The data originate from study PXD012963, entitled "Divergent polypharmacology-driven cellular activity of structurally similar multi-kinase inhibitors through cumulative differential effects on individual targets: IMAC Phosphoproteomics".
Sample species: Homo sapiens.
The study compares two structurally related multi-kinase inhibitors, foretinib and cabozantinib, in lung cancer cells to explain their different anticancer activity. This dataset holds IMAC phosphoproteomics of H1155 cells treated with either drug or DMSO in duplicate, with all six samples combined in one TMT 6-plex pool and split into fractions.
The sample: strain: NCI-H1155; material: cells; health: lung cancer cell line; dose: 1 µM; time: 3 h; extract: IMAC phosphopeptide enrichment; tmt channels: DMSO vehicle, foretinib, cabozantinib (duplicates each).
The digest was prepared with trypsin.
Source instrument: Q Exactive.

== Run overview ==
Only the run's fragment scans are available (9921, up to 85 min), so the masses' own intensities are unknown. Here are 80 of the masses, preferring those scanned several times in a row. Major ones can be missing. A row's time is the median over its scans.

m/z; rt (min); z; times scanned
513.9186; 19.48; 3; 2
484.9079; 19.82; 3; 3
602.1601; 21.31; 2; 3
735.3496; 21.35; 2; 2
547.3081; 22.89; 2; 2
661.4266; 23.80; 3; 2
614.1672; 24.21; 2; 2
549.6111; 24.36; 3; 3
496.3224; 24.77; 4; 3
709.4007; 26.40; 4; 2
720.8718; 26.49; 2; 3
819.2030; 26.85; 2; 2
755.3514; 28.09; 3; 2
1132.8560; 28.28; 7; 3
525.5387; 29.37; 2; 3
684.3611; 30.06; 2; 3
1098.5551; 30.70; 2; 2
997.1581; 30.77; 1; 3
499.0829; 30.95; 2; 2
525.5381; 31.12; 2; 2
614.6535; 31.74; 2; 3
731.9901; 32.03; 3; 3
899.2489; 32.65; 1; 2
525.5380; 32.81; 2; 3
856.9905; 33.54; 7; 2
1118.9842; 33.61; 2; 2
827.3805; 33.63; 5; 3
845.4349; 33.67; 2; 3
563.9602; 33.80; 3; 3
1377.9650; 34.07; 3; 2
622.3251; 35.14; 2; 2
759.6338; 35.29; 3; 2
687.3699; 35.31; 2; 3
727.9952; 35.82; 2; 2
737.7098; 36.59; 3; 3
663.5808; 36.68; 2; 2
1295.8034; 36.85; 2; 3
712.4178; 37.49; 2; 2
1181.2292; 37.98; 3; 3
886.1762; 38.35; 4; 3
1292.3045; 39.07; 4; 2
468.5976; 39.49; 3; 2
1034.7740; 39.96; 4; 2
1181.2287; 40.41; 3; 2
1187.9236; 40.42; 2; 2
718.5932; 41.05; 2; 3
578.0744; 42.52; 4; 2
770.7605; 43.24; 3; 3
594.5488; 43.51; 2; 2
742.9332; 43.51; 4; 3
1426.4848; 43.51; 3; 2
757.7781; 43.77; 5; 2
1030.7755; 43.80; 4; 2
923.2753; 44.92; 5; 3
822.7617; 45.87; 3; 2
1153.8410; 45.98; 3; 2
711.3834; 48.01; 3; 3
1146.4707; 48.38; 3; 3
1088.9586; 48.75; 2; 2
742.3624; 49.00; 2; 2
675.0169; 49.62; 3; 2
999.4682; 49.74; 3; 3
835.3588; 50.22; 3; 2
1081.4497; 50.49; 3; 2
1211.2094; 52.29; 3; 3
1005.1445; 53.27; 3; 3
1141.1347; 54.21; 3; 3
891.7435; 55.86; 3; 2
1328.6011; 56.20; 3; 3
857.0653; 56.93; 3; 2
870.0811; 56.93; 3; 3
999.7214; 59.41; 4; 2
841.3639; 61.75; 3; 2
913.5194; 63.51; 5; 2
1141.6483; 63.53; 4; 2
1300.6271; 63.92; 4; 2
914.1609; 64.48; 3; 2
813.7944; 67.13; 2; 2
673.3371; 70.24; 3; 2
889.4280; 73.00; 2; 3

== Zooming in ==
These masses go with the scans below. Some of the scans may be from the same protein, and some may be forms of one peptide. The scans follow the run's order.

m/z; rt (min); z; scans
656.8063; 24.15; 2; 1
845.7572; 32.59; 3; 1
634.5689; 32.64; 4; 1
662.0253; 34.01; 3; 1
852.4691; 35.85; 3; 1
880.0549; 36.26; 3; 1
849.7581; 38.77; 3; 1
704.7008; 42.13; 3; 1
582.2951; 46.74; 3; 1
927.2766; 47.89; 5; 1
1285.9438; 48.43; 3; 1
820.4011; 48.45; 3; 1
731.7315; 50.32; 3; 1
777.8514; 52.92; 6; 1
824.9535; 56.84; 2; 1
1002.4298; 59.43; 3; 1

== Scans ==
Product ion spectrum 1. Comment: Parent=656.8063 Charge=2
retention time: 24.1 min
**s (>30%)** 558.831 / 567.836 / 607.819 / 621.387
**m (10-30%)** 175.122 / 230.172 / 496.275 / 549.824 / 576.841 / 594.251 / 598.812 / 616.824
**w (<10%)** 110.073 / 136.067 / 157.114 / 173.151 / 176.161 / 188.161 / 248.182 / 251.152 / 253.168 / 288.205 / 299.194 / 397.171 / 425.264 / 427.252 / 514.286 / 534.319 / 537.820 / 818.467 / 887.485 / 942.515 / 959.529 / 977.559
Best candidate: (tmt)-S(ph)QS(ph)PVHLR (prob. 99%)
From: Msx2-interacting protein (SPEN, Q96T58)
Peak labels: 607.819 [parent-H3PO4²⁺], 621.387 [y5], 230.172 [whole tag], 175.122 [y1], 594.251 [b3-H3PO4], 425.264 [y3], 110.073 [Imm-H], 288.205 [y2], 397.171 [b1], 818.467 [y7-H3PO4], 427.252 [b2-H3PO4]

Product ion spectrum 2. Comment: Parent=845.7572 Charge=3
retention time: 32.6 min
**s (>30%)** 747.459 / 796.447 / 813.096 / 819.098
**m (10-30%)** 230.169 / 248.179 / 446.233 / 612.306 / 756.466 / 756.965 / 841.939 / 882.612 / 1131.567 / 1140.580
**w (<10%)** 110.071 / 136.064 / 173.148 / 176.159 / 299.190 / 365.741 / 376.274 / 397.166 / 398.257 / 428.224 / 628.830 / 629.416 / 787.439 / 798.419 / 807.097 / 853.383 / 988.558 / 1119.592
Best candidate: (tmt)-S(ph)VELDLNQAHMEETPK(tmt)R (prob. 90%)
From: Maternal embryonic leucine zipper kinase (MELK, Q14680)
Peak labels: 813.096 [parent-H3PO4³⁺], 841.939 [y12²⁺], 230.169 [whole tag], 110.071 [Imm-H], 628.830 [y8²⁺], 1119.592 [y7], 853.383 [b5], 988.558 [y6], 397.166 [b1], 365.741 [y4²⁺], 629.416 [y3], 398.257 [b2-H3PO4]

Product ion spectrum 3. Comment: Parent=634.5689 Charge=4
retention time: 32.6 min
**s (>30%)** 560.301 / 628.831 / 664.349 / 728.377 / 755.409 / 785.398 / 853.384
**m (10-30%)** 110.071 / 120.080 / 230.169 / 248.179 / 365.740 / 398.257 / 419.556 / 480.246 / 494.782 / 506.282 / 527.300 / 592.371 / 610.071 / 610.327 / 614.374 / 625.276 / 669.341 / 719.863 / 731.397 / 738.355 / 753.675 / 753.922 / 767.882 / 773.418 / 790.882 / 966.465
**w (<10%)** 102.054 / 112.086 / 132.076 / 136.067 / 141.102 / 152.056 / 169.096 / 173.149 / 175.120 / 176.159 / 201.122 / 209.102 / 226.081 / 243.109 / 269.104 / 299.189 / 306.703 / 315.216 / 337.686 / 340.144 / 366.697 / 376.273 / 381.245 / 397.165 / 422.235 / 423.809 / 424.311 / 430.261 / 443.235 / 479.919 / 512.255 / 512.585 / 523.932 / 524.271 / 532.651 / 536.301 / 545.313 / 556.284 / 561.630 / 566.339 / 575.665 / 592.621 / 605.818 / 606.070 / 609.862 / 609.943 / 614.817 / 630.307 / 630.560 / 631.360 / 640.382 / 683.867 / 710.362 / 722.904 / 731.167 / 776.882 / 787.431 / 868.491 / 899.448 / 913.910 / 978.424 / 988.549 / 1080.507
The same neutral mass as scan 2, at another charge and at about the same time. Shared peaks include scan 2's b1, b5, y4²⁺, y6 and y8²⁺.
Best candidate: (tmt)-S(ph)VELDLNQAHMEETPK(tmt)R (prob. 99%)
From: Maternal embryonic leucine zipper kinase (MELK, Q14680)
Peak labels: 628.831 [y8²⁺], 664.349 [y9²⁺], 853.384 [b5], 560.301 [y7²⁺], 785.398 [y11²⁺], 755.409 [b5-H3PO4], 728.377 [y10²⁺], 110.071 [Imm-H], 625.276 [b3], 719.863 [y10-NH3²⁺], 419.556 [y8³⁺], 230.169 [whole tag], 365.740 [y4²⁺], 610.327 [parent-H3PO4⁴⁺ isotope], 494.782 [y6²⁺], 610.071 [parent-H3PO4⁴⁺], 527.300 [b3-H3PO4], 398.257 [b2-H3PO4], 966.465 [b6], 738.355 [b4], 630.560 [parent-NH3⁴⁺ isotope], 776.882 [y11-NH3²⁺], 630.307 [parent-NH3⁴⁺], 175.120 [y1], 561.630 [y12³⁺], 430.261 [y5²⁺], 868.491 [b6-H3PO4], 102.054 [Imm-E], 899.448 [y13²⁺], 1080.507 [b7], 243.109 [NQ internal], 640.382 [b4-H3PO4], 710.362 [a4], 443.235 [y9³⁺], 988.549 [y6], 524.271 [y11³⁺ isotope], 397.165 [b1], 209.102 [AH internal], 523.932 [y11³⁺], 269.104 [HM internal], 306.703 [y3-NH3²⁺], 315.216 [y3²⁺], 340.144 [AHM internal], 112.086 [Imm-R-NH3]

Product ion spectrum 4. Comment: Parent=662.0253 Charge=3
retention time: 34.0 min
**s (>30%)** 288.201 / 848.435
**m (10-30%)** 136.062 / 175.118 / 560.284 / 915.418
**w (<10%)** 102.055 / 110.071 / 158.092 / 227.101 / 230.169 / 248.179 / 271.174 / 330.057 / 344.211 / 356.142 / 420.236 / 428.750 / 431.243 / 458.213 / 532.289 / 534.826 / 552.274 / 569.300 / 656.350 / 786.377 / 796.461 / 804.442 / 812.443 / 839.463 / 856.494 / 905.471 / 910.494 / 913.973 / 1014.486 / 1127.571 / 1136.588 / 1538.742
Best candidate: (tmt)-NSEPEEVIPSRLDIR picked at isotope +1 (prob. 99%)
From: Tyrosine--tRNA ligase, cytoplasmic (YARS1, P54577)
Peak labels: 848.435 [b13²⁺], 288.201 [y2], 560.284 [b3], 175.118 [y1], 915.418 [b6], 839.463 [y7-NH3], 1014.486 [b7], 786.377 [b5], 230.169 [whole tag], 1127.571 [b8], 569.300 [PSRLD internal], 344.211 [b1], 271.174 [y2-NH3], 534.826 [y9²⁺], 356.142 [EPE internal], 856.494 [y7], 532.289 [a3], 431.243 [b2], 102.055 [Imm-E], 227.101 [EP internal], 428.750 [y7²⁺], 420.236 [y7-NH3²⁺], 158.092 [y1-NH3]

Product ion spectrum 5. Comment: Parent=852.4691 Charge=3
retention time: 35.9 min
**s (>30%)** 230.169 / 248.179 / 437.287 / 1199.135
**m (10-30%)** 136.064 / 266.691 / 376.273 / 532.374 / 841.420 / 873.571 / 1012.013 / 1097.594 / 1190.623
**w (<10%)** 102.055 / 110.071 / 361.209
Best candidate: (tmt)-MSSSEEESK(tmt)IDLLDRK(tmt) picked at isotope +1 (prob. 90%)
From: Tyrosine--tRNA ligase, cytoplasmic (YARS1, P54577)
Peak labels: 230.169 [whole tag], 437.287 [y5²⁺], 376.273 [y1], 841.420 [b11²⁺], 1012.013 [b14²⁺], 266.691 [y2²⁺], 1097.594 [y15²⁺], 532.374 [y2], 873.571 [y5], 361.209 [b1], 102.055 [Imm-E]

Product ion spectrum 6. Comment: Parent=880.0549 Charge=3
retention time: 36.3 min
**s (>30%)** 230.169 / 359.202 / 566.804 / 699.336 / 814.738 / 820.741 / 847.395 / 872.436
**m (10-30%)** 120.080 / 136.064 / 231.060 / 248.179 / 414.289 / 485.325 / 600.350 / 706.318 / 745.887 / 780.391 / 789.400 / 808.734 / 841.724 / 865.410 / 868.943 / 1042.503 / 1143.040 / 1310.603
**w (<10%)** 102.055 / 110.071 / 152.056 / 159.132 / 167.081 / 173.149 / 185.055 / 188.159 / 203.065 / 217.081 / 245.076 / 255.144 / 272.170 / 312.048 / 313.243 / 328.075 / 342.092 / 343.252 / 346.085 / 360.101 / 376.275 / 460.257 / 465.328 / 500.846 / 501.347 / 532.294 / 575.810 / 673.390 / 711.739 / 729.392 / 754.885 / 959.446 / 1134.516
Best candidate: (tmt)-TEMDK(tmt)S(ph)PFNSPS(ph)PQDSPR (prob. 95%)
From: Nuclear factor 1 C-type (NFIC, P08651)
Peak labels: 566.804 [b6-H3PO4²⁺], 847.395 [parent-H3PO4³⁺], 699.336 [y6], 230.169 [whole tag], 359.202 [y3], 706.318 [b4], 865.410 [y8-H3PO4], 789.400 [b10-H3PO4²⁺], 1310.603 [b7-NH3], 745.887 [b9-H3PO4²⁺], 120.080 [Imm-F], 102.055 [Imm-E], 272.170 [y2], 532.294 [b5²⁺], 460.257 [b2], 255.144 [y2-NH3]

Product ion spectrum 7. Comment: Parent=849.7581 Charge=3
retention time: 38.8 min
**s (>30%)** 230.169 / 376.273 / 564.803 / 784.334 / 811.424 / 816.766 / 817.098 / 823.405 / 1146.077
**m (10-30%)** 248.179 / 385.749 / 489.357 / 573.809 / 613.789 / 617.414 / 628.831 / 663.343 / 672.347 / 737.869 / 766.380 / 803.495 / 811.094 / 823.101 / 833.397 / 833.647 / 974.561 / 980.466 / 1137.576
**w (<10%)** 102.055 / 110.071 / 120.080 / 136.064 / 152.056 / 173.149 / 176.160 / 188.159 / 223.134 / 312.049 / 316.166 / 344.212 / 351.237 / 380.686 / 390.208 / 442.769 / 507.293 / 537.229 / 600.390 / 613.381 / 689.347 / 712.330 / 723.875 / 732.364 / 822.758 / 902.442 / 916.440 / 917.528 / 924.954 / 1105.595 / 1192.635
Best candidate: (tmt)-NK(tmt)S(ph)NEDQSMGNWQIK(tmt) picked at isotope +1 (prob. 99%)
From: Prelamin-A/C (LMNA, P02545)
Peak labels: 817.098 [parent-H3PO4³⁺ isotope], 564.803 [b6-H3PO4²⁺], 376.273 [y1], 823.405 [b11-H3PO4²⁺], 230.169 [whole tag], 816.766 [parent-H3PO4³⁺], 489.357 [y2], 617.414 [y3], 672.347 [b8-H3PO4²⁺], 974.561 [y6], 628.831 [b7-H3PO4²⁺], 803.495 [y4], 613.789 [b6²⁺], 385.749 [b3-H3PO4²⁺], 980.466 [b13-H3PO4²⁺], 737.869 [b9-H3PO4²⁺], 766.380 [b10-H3PO4²⁺], 712.330 [b8-H2O²⁺], 916.440 [b12-H3PO4²⁺], 1192.635 [y8], 600.390 [y3-NH3], 1105.595 [y7], 442.769 [b4-H3PO4²⁺], 507.293 [b5-H3PO4²⁺], 917.528 [y5], 102.055 [Imm-E], 351.237 [b2²⁺], 344.212 [b1]

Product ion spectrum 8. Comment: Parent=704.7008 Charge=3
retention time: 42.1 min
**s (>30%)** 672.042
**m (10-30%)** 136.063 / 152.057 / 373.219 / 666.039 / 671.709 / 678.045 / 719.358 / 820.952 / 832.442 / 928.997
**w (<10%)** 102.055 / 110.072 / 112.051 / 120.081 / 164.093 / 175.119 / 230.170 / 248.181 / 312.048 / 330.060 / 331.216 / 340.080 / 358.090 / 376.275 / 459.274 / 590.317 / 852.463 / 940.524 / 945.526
Best candidate: (tmt)-TQMELLQAGLSRT(ph)PTR picked at isotope +1 (prob. 75%) / (tmt)-TQMELLQAGLS(ph)RTPTR picked at isotope +1 (prob. 20%)
The site of the modification is ambiguous.
From: Chromodomain-helicase-DNA-binding protein 7 (CHD7, Q9P2D1)
Peak labels, assuming the first: 672.042 [parent-H3PO4³⁺ isotope], 820.952 [b13-H3PO4²⁺], 373.219 [y3], 832.442 [b5], 719.358 [b4], 671.709 [parent-H3PO4³⁺], 175.119 [y1], 230.170 [whole tag], 945.526 [b6], 590.317 [b3], 459.274 [b2], 940.524 [y9-H3PO4], 102.055 [Imm-E], 331.216 [b1]

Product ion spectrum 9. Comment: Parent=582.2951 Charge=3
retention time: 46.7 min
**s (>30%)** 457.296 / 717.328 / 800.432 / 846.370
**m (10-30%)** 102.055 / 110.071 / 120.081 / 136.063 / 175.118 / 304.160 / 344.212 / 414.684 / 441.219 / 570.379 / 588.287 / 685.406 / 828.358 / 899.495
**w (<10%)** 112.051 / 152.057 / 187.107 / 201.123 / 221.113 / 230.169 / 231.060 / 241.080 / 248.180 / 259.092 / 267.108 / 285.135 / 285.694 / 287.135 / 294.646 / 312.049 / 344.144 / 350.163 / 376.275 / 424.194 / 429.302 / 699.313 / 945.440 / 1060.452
Best candidate: (tmt)-NLLDDVEEFHER (prob. 99%)
From: Lysine-specific demethylase 5A (KDM5A, P29375)
Peak labels: 800.432 [b5], 457.296 [b2], 846.370 [y6], 717.328 [y5], 588.287 [y4], 685.406 [b4], 441.219 [y3], 570.379 [b3], 175.118 [y1], 344.212 [b1], 110.071 [Imm-H], 414.684 [y6-H2O²⁺], 102.055 [Imm-E], 828.358 [y6-H2O], 304.160 [y2], 120.081 [Imm-F], 899.495 [b6], 429.302 [a2], 221.113 [y3²⁺], 230.169 [whole tag], 294.646 [y4²⁺], 699.313 [y5-H2O], 945.440 [y7], 350.163 [y5-H2O²⁺], 231.060 [DD internal], 424.194 [y3-NH3], 285.135 [FH internal], 267.108 [HE internal], 344.144 [LDD internal], 259.092 [EE internal], 287.135 [y2-NH3], 241.080 [EE-H2O internal]

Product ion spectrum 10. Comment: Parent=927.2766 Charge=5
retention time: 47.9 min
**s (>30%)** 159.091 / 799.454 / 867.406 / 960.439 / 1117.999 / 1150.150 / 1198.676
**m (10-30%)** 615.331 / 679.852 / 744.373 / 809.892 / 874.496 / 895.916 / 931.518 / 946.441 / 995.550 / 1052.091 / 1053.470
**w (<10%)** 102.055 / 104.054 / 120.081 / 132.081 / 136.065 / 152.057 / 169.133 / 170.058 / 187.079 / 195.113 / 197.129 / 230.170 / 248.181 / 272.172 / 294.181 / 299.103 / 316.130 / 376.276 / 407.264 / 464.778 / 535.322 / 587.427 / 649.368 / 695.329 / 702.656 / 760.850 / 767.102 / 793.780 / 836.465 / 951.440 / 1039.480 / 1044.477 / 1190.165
Best candidate: (tmt)-K(tmt)PEDWDEEMDGEWEPPVIQNPEYK(tmt)GEWK(tmt)PR picked at isotope +2 (prob. 99%)
From: Calreticulin (CALR, P27797)
Peak labels: 1198.676 [y16²⁺], 960.439 [b12²⁺], 799.454 [y16³⁺], 1117.999 [b14²⁺], 1150.150 [y15²⁺], 867.406 [b10²⁺], 159.091 [Imm-W], 1053.470 [b13²⁺], 744.373 [b8²⁺], 895.916 [b11²⁺], 874.496 [y10²⁺], 995.550 [y12²⁺], 1052.091 [y13²⁺], 809.892 [b9²⁺], 615.331 [b6²⁺], 931.518 [y11²⁺], 679.852 [b7²⁺], 464.778 [b4²⁺], 767.102 [y15³⁺], 587.427 [b1], 951.440 [b12-H2O²⁺], 1190.165 [y16-NH3²⁺], 230.170 [whole tag], 407.264 [b3²⁺], 102.055 [Imm-E], 294.181 [PPV internal], 1044.477 [b13-H2O²⁺], 316.130 [EW internal], 649.368 [PPVIQN internal], 535.322 [PPVIQ internal], 169.133 [PV-CO internal], 197.129 [PV internal], 272.172 [y2], 195.113 [PP internal], 104.054 [Imm-M]

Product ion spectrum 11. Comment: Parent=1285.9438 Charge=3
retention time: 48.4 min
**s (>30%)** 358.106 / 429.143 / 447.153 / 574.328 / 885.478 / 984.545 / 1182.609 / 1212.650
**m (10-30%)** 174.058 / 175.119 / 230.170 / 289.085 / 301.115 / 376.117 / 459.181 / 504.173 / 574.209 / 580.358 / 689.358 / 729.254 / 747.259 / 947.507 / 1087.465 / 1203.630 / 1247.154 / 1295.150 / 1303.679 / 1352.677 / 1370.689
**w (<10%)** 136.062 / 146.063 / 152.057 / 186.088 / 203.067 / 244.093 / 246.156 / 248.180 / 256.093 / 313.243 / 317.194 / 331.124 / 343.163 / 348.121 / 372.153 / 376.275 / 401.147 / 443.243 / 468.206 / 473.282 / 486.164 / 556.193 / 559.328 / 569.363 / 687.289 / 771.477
Best candidate: (ac)-MDSAGQDINLNSPNK(tmt)GLLSDSM(ox)T(ph)DVPVDTGVAAR (prob. 35%) / (ac)-MDSAGQDINLNS(ph)PNK(tmt)GLLSDSM(ox)TDVPVDTGVAAR (prob. 25%) / (ac)-MDSAGQDINLNSPNK(tmt)GLLS(ph)DSM(ox)TDVPVDTGVAAR (prob. 15%) / (ac)-MDSAGQDINLNSPNK(tmt)GLLSDS(ph)M(ox)TDVPVDTGVAAR (prob. 15%)
The site of the modification is ambiguous.
From: Isoform 2 of Tumor protein D54 (TPD52L2, O43399-2) (or a close relative)
Peak labels, assuming the first: 885.478 [y9], 574.328 [y6], 429.143 [b4-H2O], 984.545 [y10], 358.106 [b3-H2O], 447.153 [b4], 1182.609 [y12-H3PO4], 230.170 [whole tag], 376.117 [b3], 174.058 [b1], 504.173 [b5], 289.085 [b2], 747.259 [b7], 1087.465 [b10], 689.358 [y7], 175.119 [y1], 729.254 [b7-H2O], 301.115 [GQD internal], 317.194 [y3], 372.153 [AGQD internal], 146.063 [a1], 348.121 [a3], 473.282 [y5], 331.124 [DSAG internal], 186.088 [GQ internal], 443.243 [y9²⁺], 569.363 [PNK(tmt) internal], 246.156 [y2], 486.164 [b5-H2O], 244.093 [QD internal], 343.163 [DIN internal], 203.067 [DS internal]

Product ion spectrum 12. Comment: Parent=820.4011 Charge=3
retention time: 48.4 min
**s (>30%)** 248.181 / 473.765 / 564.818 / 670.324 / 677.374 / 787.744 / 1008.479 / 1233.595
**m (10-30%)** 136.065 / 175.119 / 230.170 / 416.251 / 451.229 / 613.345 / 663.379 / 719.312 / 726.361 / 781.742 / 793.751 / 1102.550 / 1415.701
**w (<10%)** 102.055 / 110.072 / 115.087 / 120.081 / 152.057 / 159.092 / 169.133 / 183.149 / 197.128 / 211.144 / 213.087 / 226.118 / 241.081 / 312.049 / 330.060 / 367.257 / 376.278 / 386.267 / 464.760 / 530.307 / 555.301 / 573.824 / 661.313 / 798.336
Best candidate: (tmt)-EK(tmt)DDLS(ph)PQPLMTDFER (prob. 99%)
From: Intermembrane lipid transfer protein VPS13D (VPS13D, Q5THJ4)
Peak labels: 787.744 [parent-H3PO4³⁺], 564.818 [b6-H3PO4²⁺], 473.765 [b4²⁺], 1008.479 [y8], 677.374 [b8-H3PO4²⁺], 1233.595 [y10], 230.170 [whole tag], 416.251 [b3²⁺], 613.345 [b7-H3PO4²⁺], 451.229 [y3], 726.361 [b8²⁺], 175.119 [y1], 1415.701 [y12-H3PO4], 102.055 [Imm-E], 530.307 [b5²⁺], 120.081 [Imm-F], 226.118 [y3²⁺], 211.144 [PL internal], 464.760 [b4-H2O²⁺], 183.149 [PL-CO internal]

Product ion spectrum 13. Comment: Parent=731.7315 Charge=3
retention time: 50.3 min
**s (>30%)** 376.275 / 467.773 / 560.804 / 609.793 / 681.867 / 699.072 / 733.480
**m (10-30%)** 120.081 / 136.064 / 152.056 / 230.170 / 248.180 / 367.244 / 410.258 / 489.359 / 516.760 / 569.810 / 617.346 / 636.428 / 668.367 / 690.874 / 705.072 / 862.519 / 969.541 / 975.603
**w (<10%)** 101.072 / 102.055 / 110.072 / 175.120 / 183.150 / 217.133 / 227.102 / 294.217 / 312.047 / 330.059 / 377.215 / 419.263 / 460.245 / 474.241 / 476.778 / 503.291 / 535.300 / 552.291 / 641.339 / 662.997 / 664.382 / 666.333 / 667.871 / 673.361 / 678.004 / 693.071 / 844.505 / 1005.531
Best candidate: (tmt)-K(tmt)YS(ph)DADIEPFLK(tmt) (prob. 99%)
From: Cytoskeleton-associated protein 5 (CKAP5, Q14008)
Peak labels: 560.804 [b6-H3PO4²⁺], 733.480 [y4], 681.867 [b8-H3PO4²⁺], 699.072 [parent-H3PO4³⁺], 467.773 [b4-H3PO4²⁺], 376.275 [y1], 609.793 [b6²⁺], 489.359 [y2], 230.170 [whole tag], 617.346 [b7-H3PO4²⁺], 636.428 [y3], 410.258 [b3-H3PO4²⁺], 516.760 [b4²⁺], 862.519 [y5], 975.603 [y6], 367.244 [y4²⁺], 120.081 [Imm-F], 673.361 [y10-H3PO4²⁺], 102.055 [Imm-E], 666.333 [b7²⁺], 844.505 [y5-H2O], 227.102 [EP internal], 503.291 [b5-H3PO4²⁺], 294.217 [b1²⁺]

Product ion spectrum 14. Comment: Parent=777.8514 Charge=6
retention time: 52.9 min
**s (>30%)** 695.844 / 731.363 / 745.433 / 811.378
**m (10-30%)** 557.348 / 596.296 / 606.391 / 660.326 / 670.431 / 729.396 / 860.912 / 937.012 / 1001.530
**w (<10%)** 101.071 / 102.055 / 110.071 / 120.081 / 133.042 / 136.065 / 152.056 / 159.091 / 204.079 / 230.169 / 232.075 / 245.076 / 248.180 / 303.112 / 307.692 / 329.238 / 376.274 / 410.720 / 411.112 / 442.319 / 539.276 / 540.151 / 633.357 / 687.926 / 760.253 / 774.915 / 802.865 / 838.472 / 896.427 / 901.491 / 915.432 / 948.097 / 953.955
Best candidate: (tmt)-VLDIPSK(tmt)YDWS(ph)GAEES(ph)DDENAVC(cam)AAQNC(cam)QRPC(cam)K(tmt) picked at isotope +2 (prob. 60%) / (tmt)-VLDIPSK(tmt)YDWS(ph)GAEES(ph)DDEN(deam)AVC(cam)AAQNC(cam)QRPC(cam)K(tmt) picked at isotope +1 (prob. 40%)
The extra dalton could be deamidation or an isotope peak.
From: Lysine-specific demethylase 5A (KDM5A, P29375)
Peak labels, assuming the first: 811.378 [y11²⁺], 745.433 [b9²⁺], 695.844 [y9²⁺], 731.363 [y10²⁺], 660.326 [y8²⁺], 557.348 [b3], 860.912 [y12²⁺], 937.012 [b13-H3PO4²⁺], 1001.530 [b14-H3PO4²⁺], 596.296 [y7²⁺], 670.431 [b4], 606.391 [b7²⁺], 230.169 [whole tag], 802.865 [y11-NH3²⁺], 687.926 [b8²⁺], 838.472 [b10²⁺], 901.491 [b12-H3PO4²⁺], 896.427 [y13²⁺], 539.276 [y6²⁺], 633.357 [y3], 376.274 [y1], 133.042 [Imm-C(cam)], 102.055 [Imm-E], 159.091 [Imm-W], 303.112 [C(cam)AA internal], 329.238 [b1], 232.075 [C(cam)A internal], 442.319 [b2], 101.071 [Imm-Q], 204.079 [C(cam)A-CO internal], 245.076 [DE internal]

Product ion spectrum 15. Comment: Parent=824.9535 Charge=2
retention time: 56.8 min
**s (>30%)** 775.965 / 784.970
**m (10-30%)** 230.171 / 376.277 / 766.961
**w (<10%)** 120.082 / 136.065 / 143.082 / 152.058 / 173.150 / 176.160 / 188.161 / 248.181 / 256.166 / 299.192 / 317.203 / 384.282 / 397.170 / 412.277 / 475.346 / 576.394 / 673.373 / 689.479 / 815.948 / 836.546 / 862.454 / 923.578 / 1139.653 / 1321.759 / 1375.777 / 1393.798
Best candidate: (tmt)-S(ph)ISESFLTVK(tmt) (prob. 99%)
From: Protein phosphatase Slingshot homolog 2 (SSH2, Q76I76)
Peak labels: 775.965 [parent-H3PO4²⁺], 230.171 [whole tag], 376.277 [y1], 576.394 [y3], 815.948 [parent-H2O²⁺], 412.277 [b2-H3PO4], 923.578 [y6], 1139.653 [y8], 475.346 [y2], 397.170 [b1], 689.479 [y4], 836.546 [y5], 862.454 [b6-H3PO4], 120.082 [Imm-F]

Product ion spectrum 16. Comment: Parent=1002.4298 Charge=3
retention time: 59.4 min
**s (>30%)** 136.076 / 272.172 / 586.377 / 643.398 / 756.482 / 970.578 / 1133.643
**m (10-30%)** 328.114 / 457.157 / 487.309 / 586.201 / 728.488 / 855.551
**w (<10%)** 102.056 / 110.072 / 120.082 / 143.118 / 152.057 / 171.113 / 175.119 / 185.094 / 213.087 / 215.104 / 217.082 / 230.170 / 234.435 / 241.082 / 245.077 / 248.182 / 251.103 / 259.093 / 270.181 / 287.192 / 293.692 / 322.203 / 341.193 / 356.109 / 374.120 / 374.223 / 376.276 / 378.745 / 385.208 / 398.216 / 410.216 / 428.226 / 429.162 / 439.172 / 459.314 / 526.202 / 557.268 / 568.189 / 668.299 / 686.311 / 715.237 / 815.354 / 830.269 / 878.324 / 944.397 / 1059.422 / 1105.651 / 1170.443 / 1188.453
Best candidate: (tmt)-GSLVGLVDYPDDEEEDEEEESS(ph)PR picked at isotope +1 (prob. 99%)
From: Serine/threonine-protein phosphatase 4 regulatory subunit 3B (PPP4R3B, Q5MIZ7)
Peak labels: 970.578 [b8], 643.398 [b5], 756.482 [b6], 272.172 [y2], 136.076 [Imm-Y], 1133.643 [b9], 586.377 [b4], 855.551 [b7], 328.114 [PDD internal], 487.309 [b3], 457.157 [PDDE internal], 728.488 [a6], 586.201 [PDDEE internal], 1105.651 [a9], 428.226 [y4-H3PO4], 1059.422 [y9-H3PO4], 213.087 [PD internal], 175.119 [y1], 230.170 [whole tag], 815.354 [y7-H3PO4], 439.172 [y3], 341.193 [y3-H3PO4], 245.077 [DE internal], 686.311 [y6-H3PO4], 241.082 [EE-H2O internal], 459.314 [a3], 944.397 [y8-H3PO4], 374.120 [DEE internal], 526.202 [y4], 557.268 [y5-H3PO4], 374.223 [b2], 215.104 [VD internal], 385.208 [GLVD internal], 259.093 [EE internal], 356.109 [DEE-H2O internal], 185.094 [PD-CO internal], 102.056 [Imm-E], 171.113 [GL internal], 143.118 [GL-CO internal], 270.181 [LVG internal], 287.192 [b1], 217.082 [ES internal]

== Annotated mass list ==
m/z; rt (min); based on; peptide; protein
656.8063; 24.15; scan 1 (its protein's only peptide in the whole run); (tmt)-S(ph)QS(ph)PVHLR; SPEN (rests on one peptide)
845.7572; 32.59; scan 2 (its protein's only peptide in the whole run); (tmt)-S(ph)VELDLNQAHMEETPK(tmt)R; MELK (rests on one peptide)
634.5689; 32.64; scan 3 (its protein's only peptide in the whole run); (tmt)-S(ph)VELDLNQAHMEETPK(tmt)R; MELK (rests on one peptide)
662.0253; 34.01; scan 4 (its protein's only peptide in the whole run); (tmt)-NSEPEEVIPSRLDIR picked at isotope +1; YARS1 (rests on one peptide)
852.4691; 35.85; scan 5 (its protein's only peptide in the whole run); (tmt)-MSSSEEESK(tmt)IDLLDRK(tmt) picked at isotope +1; YARS1 (rests on one peptide)
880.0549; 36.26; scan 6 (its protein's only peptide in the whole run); (tmt)-TEMDK(tmt)S(ph)PFNSPS(ph)PQDSPR; NFIC (rests on one peptide)
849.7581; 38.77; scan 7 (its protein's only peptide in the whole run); (tmt)-NK(tmt)S(ph)NEDQSMGNWQIK(tmt) picked at isotope +1; LMNA (rests on one peptide)
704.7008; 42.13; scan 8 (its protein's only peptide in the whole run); (tmt)-TQMELLQAGLSRT(ph)PTR picked at isotope +1 (site uncertain); CHD7 (rests on one peptide)
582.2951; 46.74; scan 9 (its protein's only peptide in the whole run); (tmt)-NLLDDVEEFHER; KDM5A (rests on one peptide)
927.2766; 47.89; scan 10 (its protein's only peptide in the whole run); (tmt)-K(tmt)PEDWDEEMDGEWEPPVIQNPEYK(tmt)GEWK(tmt)PR picked at isotope +2; CALR (rests on one peptide)
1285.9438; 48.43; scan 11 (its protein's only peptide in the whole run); (ac)-MDSAGQDINLNSPNK(tmt)GLLSDSM(ox)T(ph)DVPVDTGVAAR (site uncertain); TPD52L2 (or a close relative) (rests on one peptide)
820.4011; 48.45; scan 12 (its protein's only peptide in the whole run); (tmt)-EK(tmt)DDLS(ph)PQPLMTDFER; VPS13D (rests on one peptide)
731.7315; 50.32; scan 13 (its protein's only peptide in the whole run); (tmt)-K(tmt)YS(ph)DADIEPFLK(tmt); CKAP5 (rests on one peptide)
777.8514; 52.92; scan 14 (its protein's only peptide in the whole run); (tmt)-VLDIPSK(tmt)YDWS(ph)GAEES(ph)DDENAVC(cam)AAQNC(cam)QRPC(cam)K(tmt) picked at isotope +2 (uncertain); KDM5A (rests on one peptide)
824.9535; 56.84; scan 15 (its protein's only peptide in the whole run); (tmt)-S(ph)ISESFLTVK(tmt); SSH2 (rests on one peptide)
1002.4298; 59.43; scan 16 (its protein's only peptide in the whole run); (tmt)-GSLVGLVDYPDDEEEDEEEESS(ph)PR picked at isotope +1; PPP4R3B (rests on one peptide)

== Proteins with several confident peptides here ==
- Scans 4 and 5: 2 peptides of Tyrosine--tRNA ligase, cytoplasmic (YARS1, P54577). These scans cover residues 223-238 and 357-371 of its 528 residues.
- Scans 9 and 14: 2 peptides of Lysine-specific demethylase 5A (KDM5A, P29375). These scans cover residues 848-859 and 1588-1620 of its 1690 residues.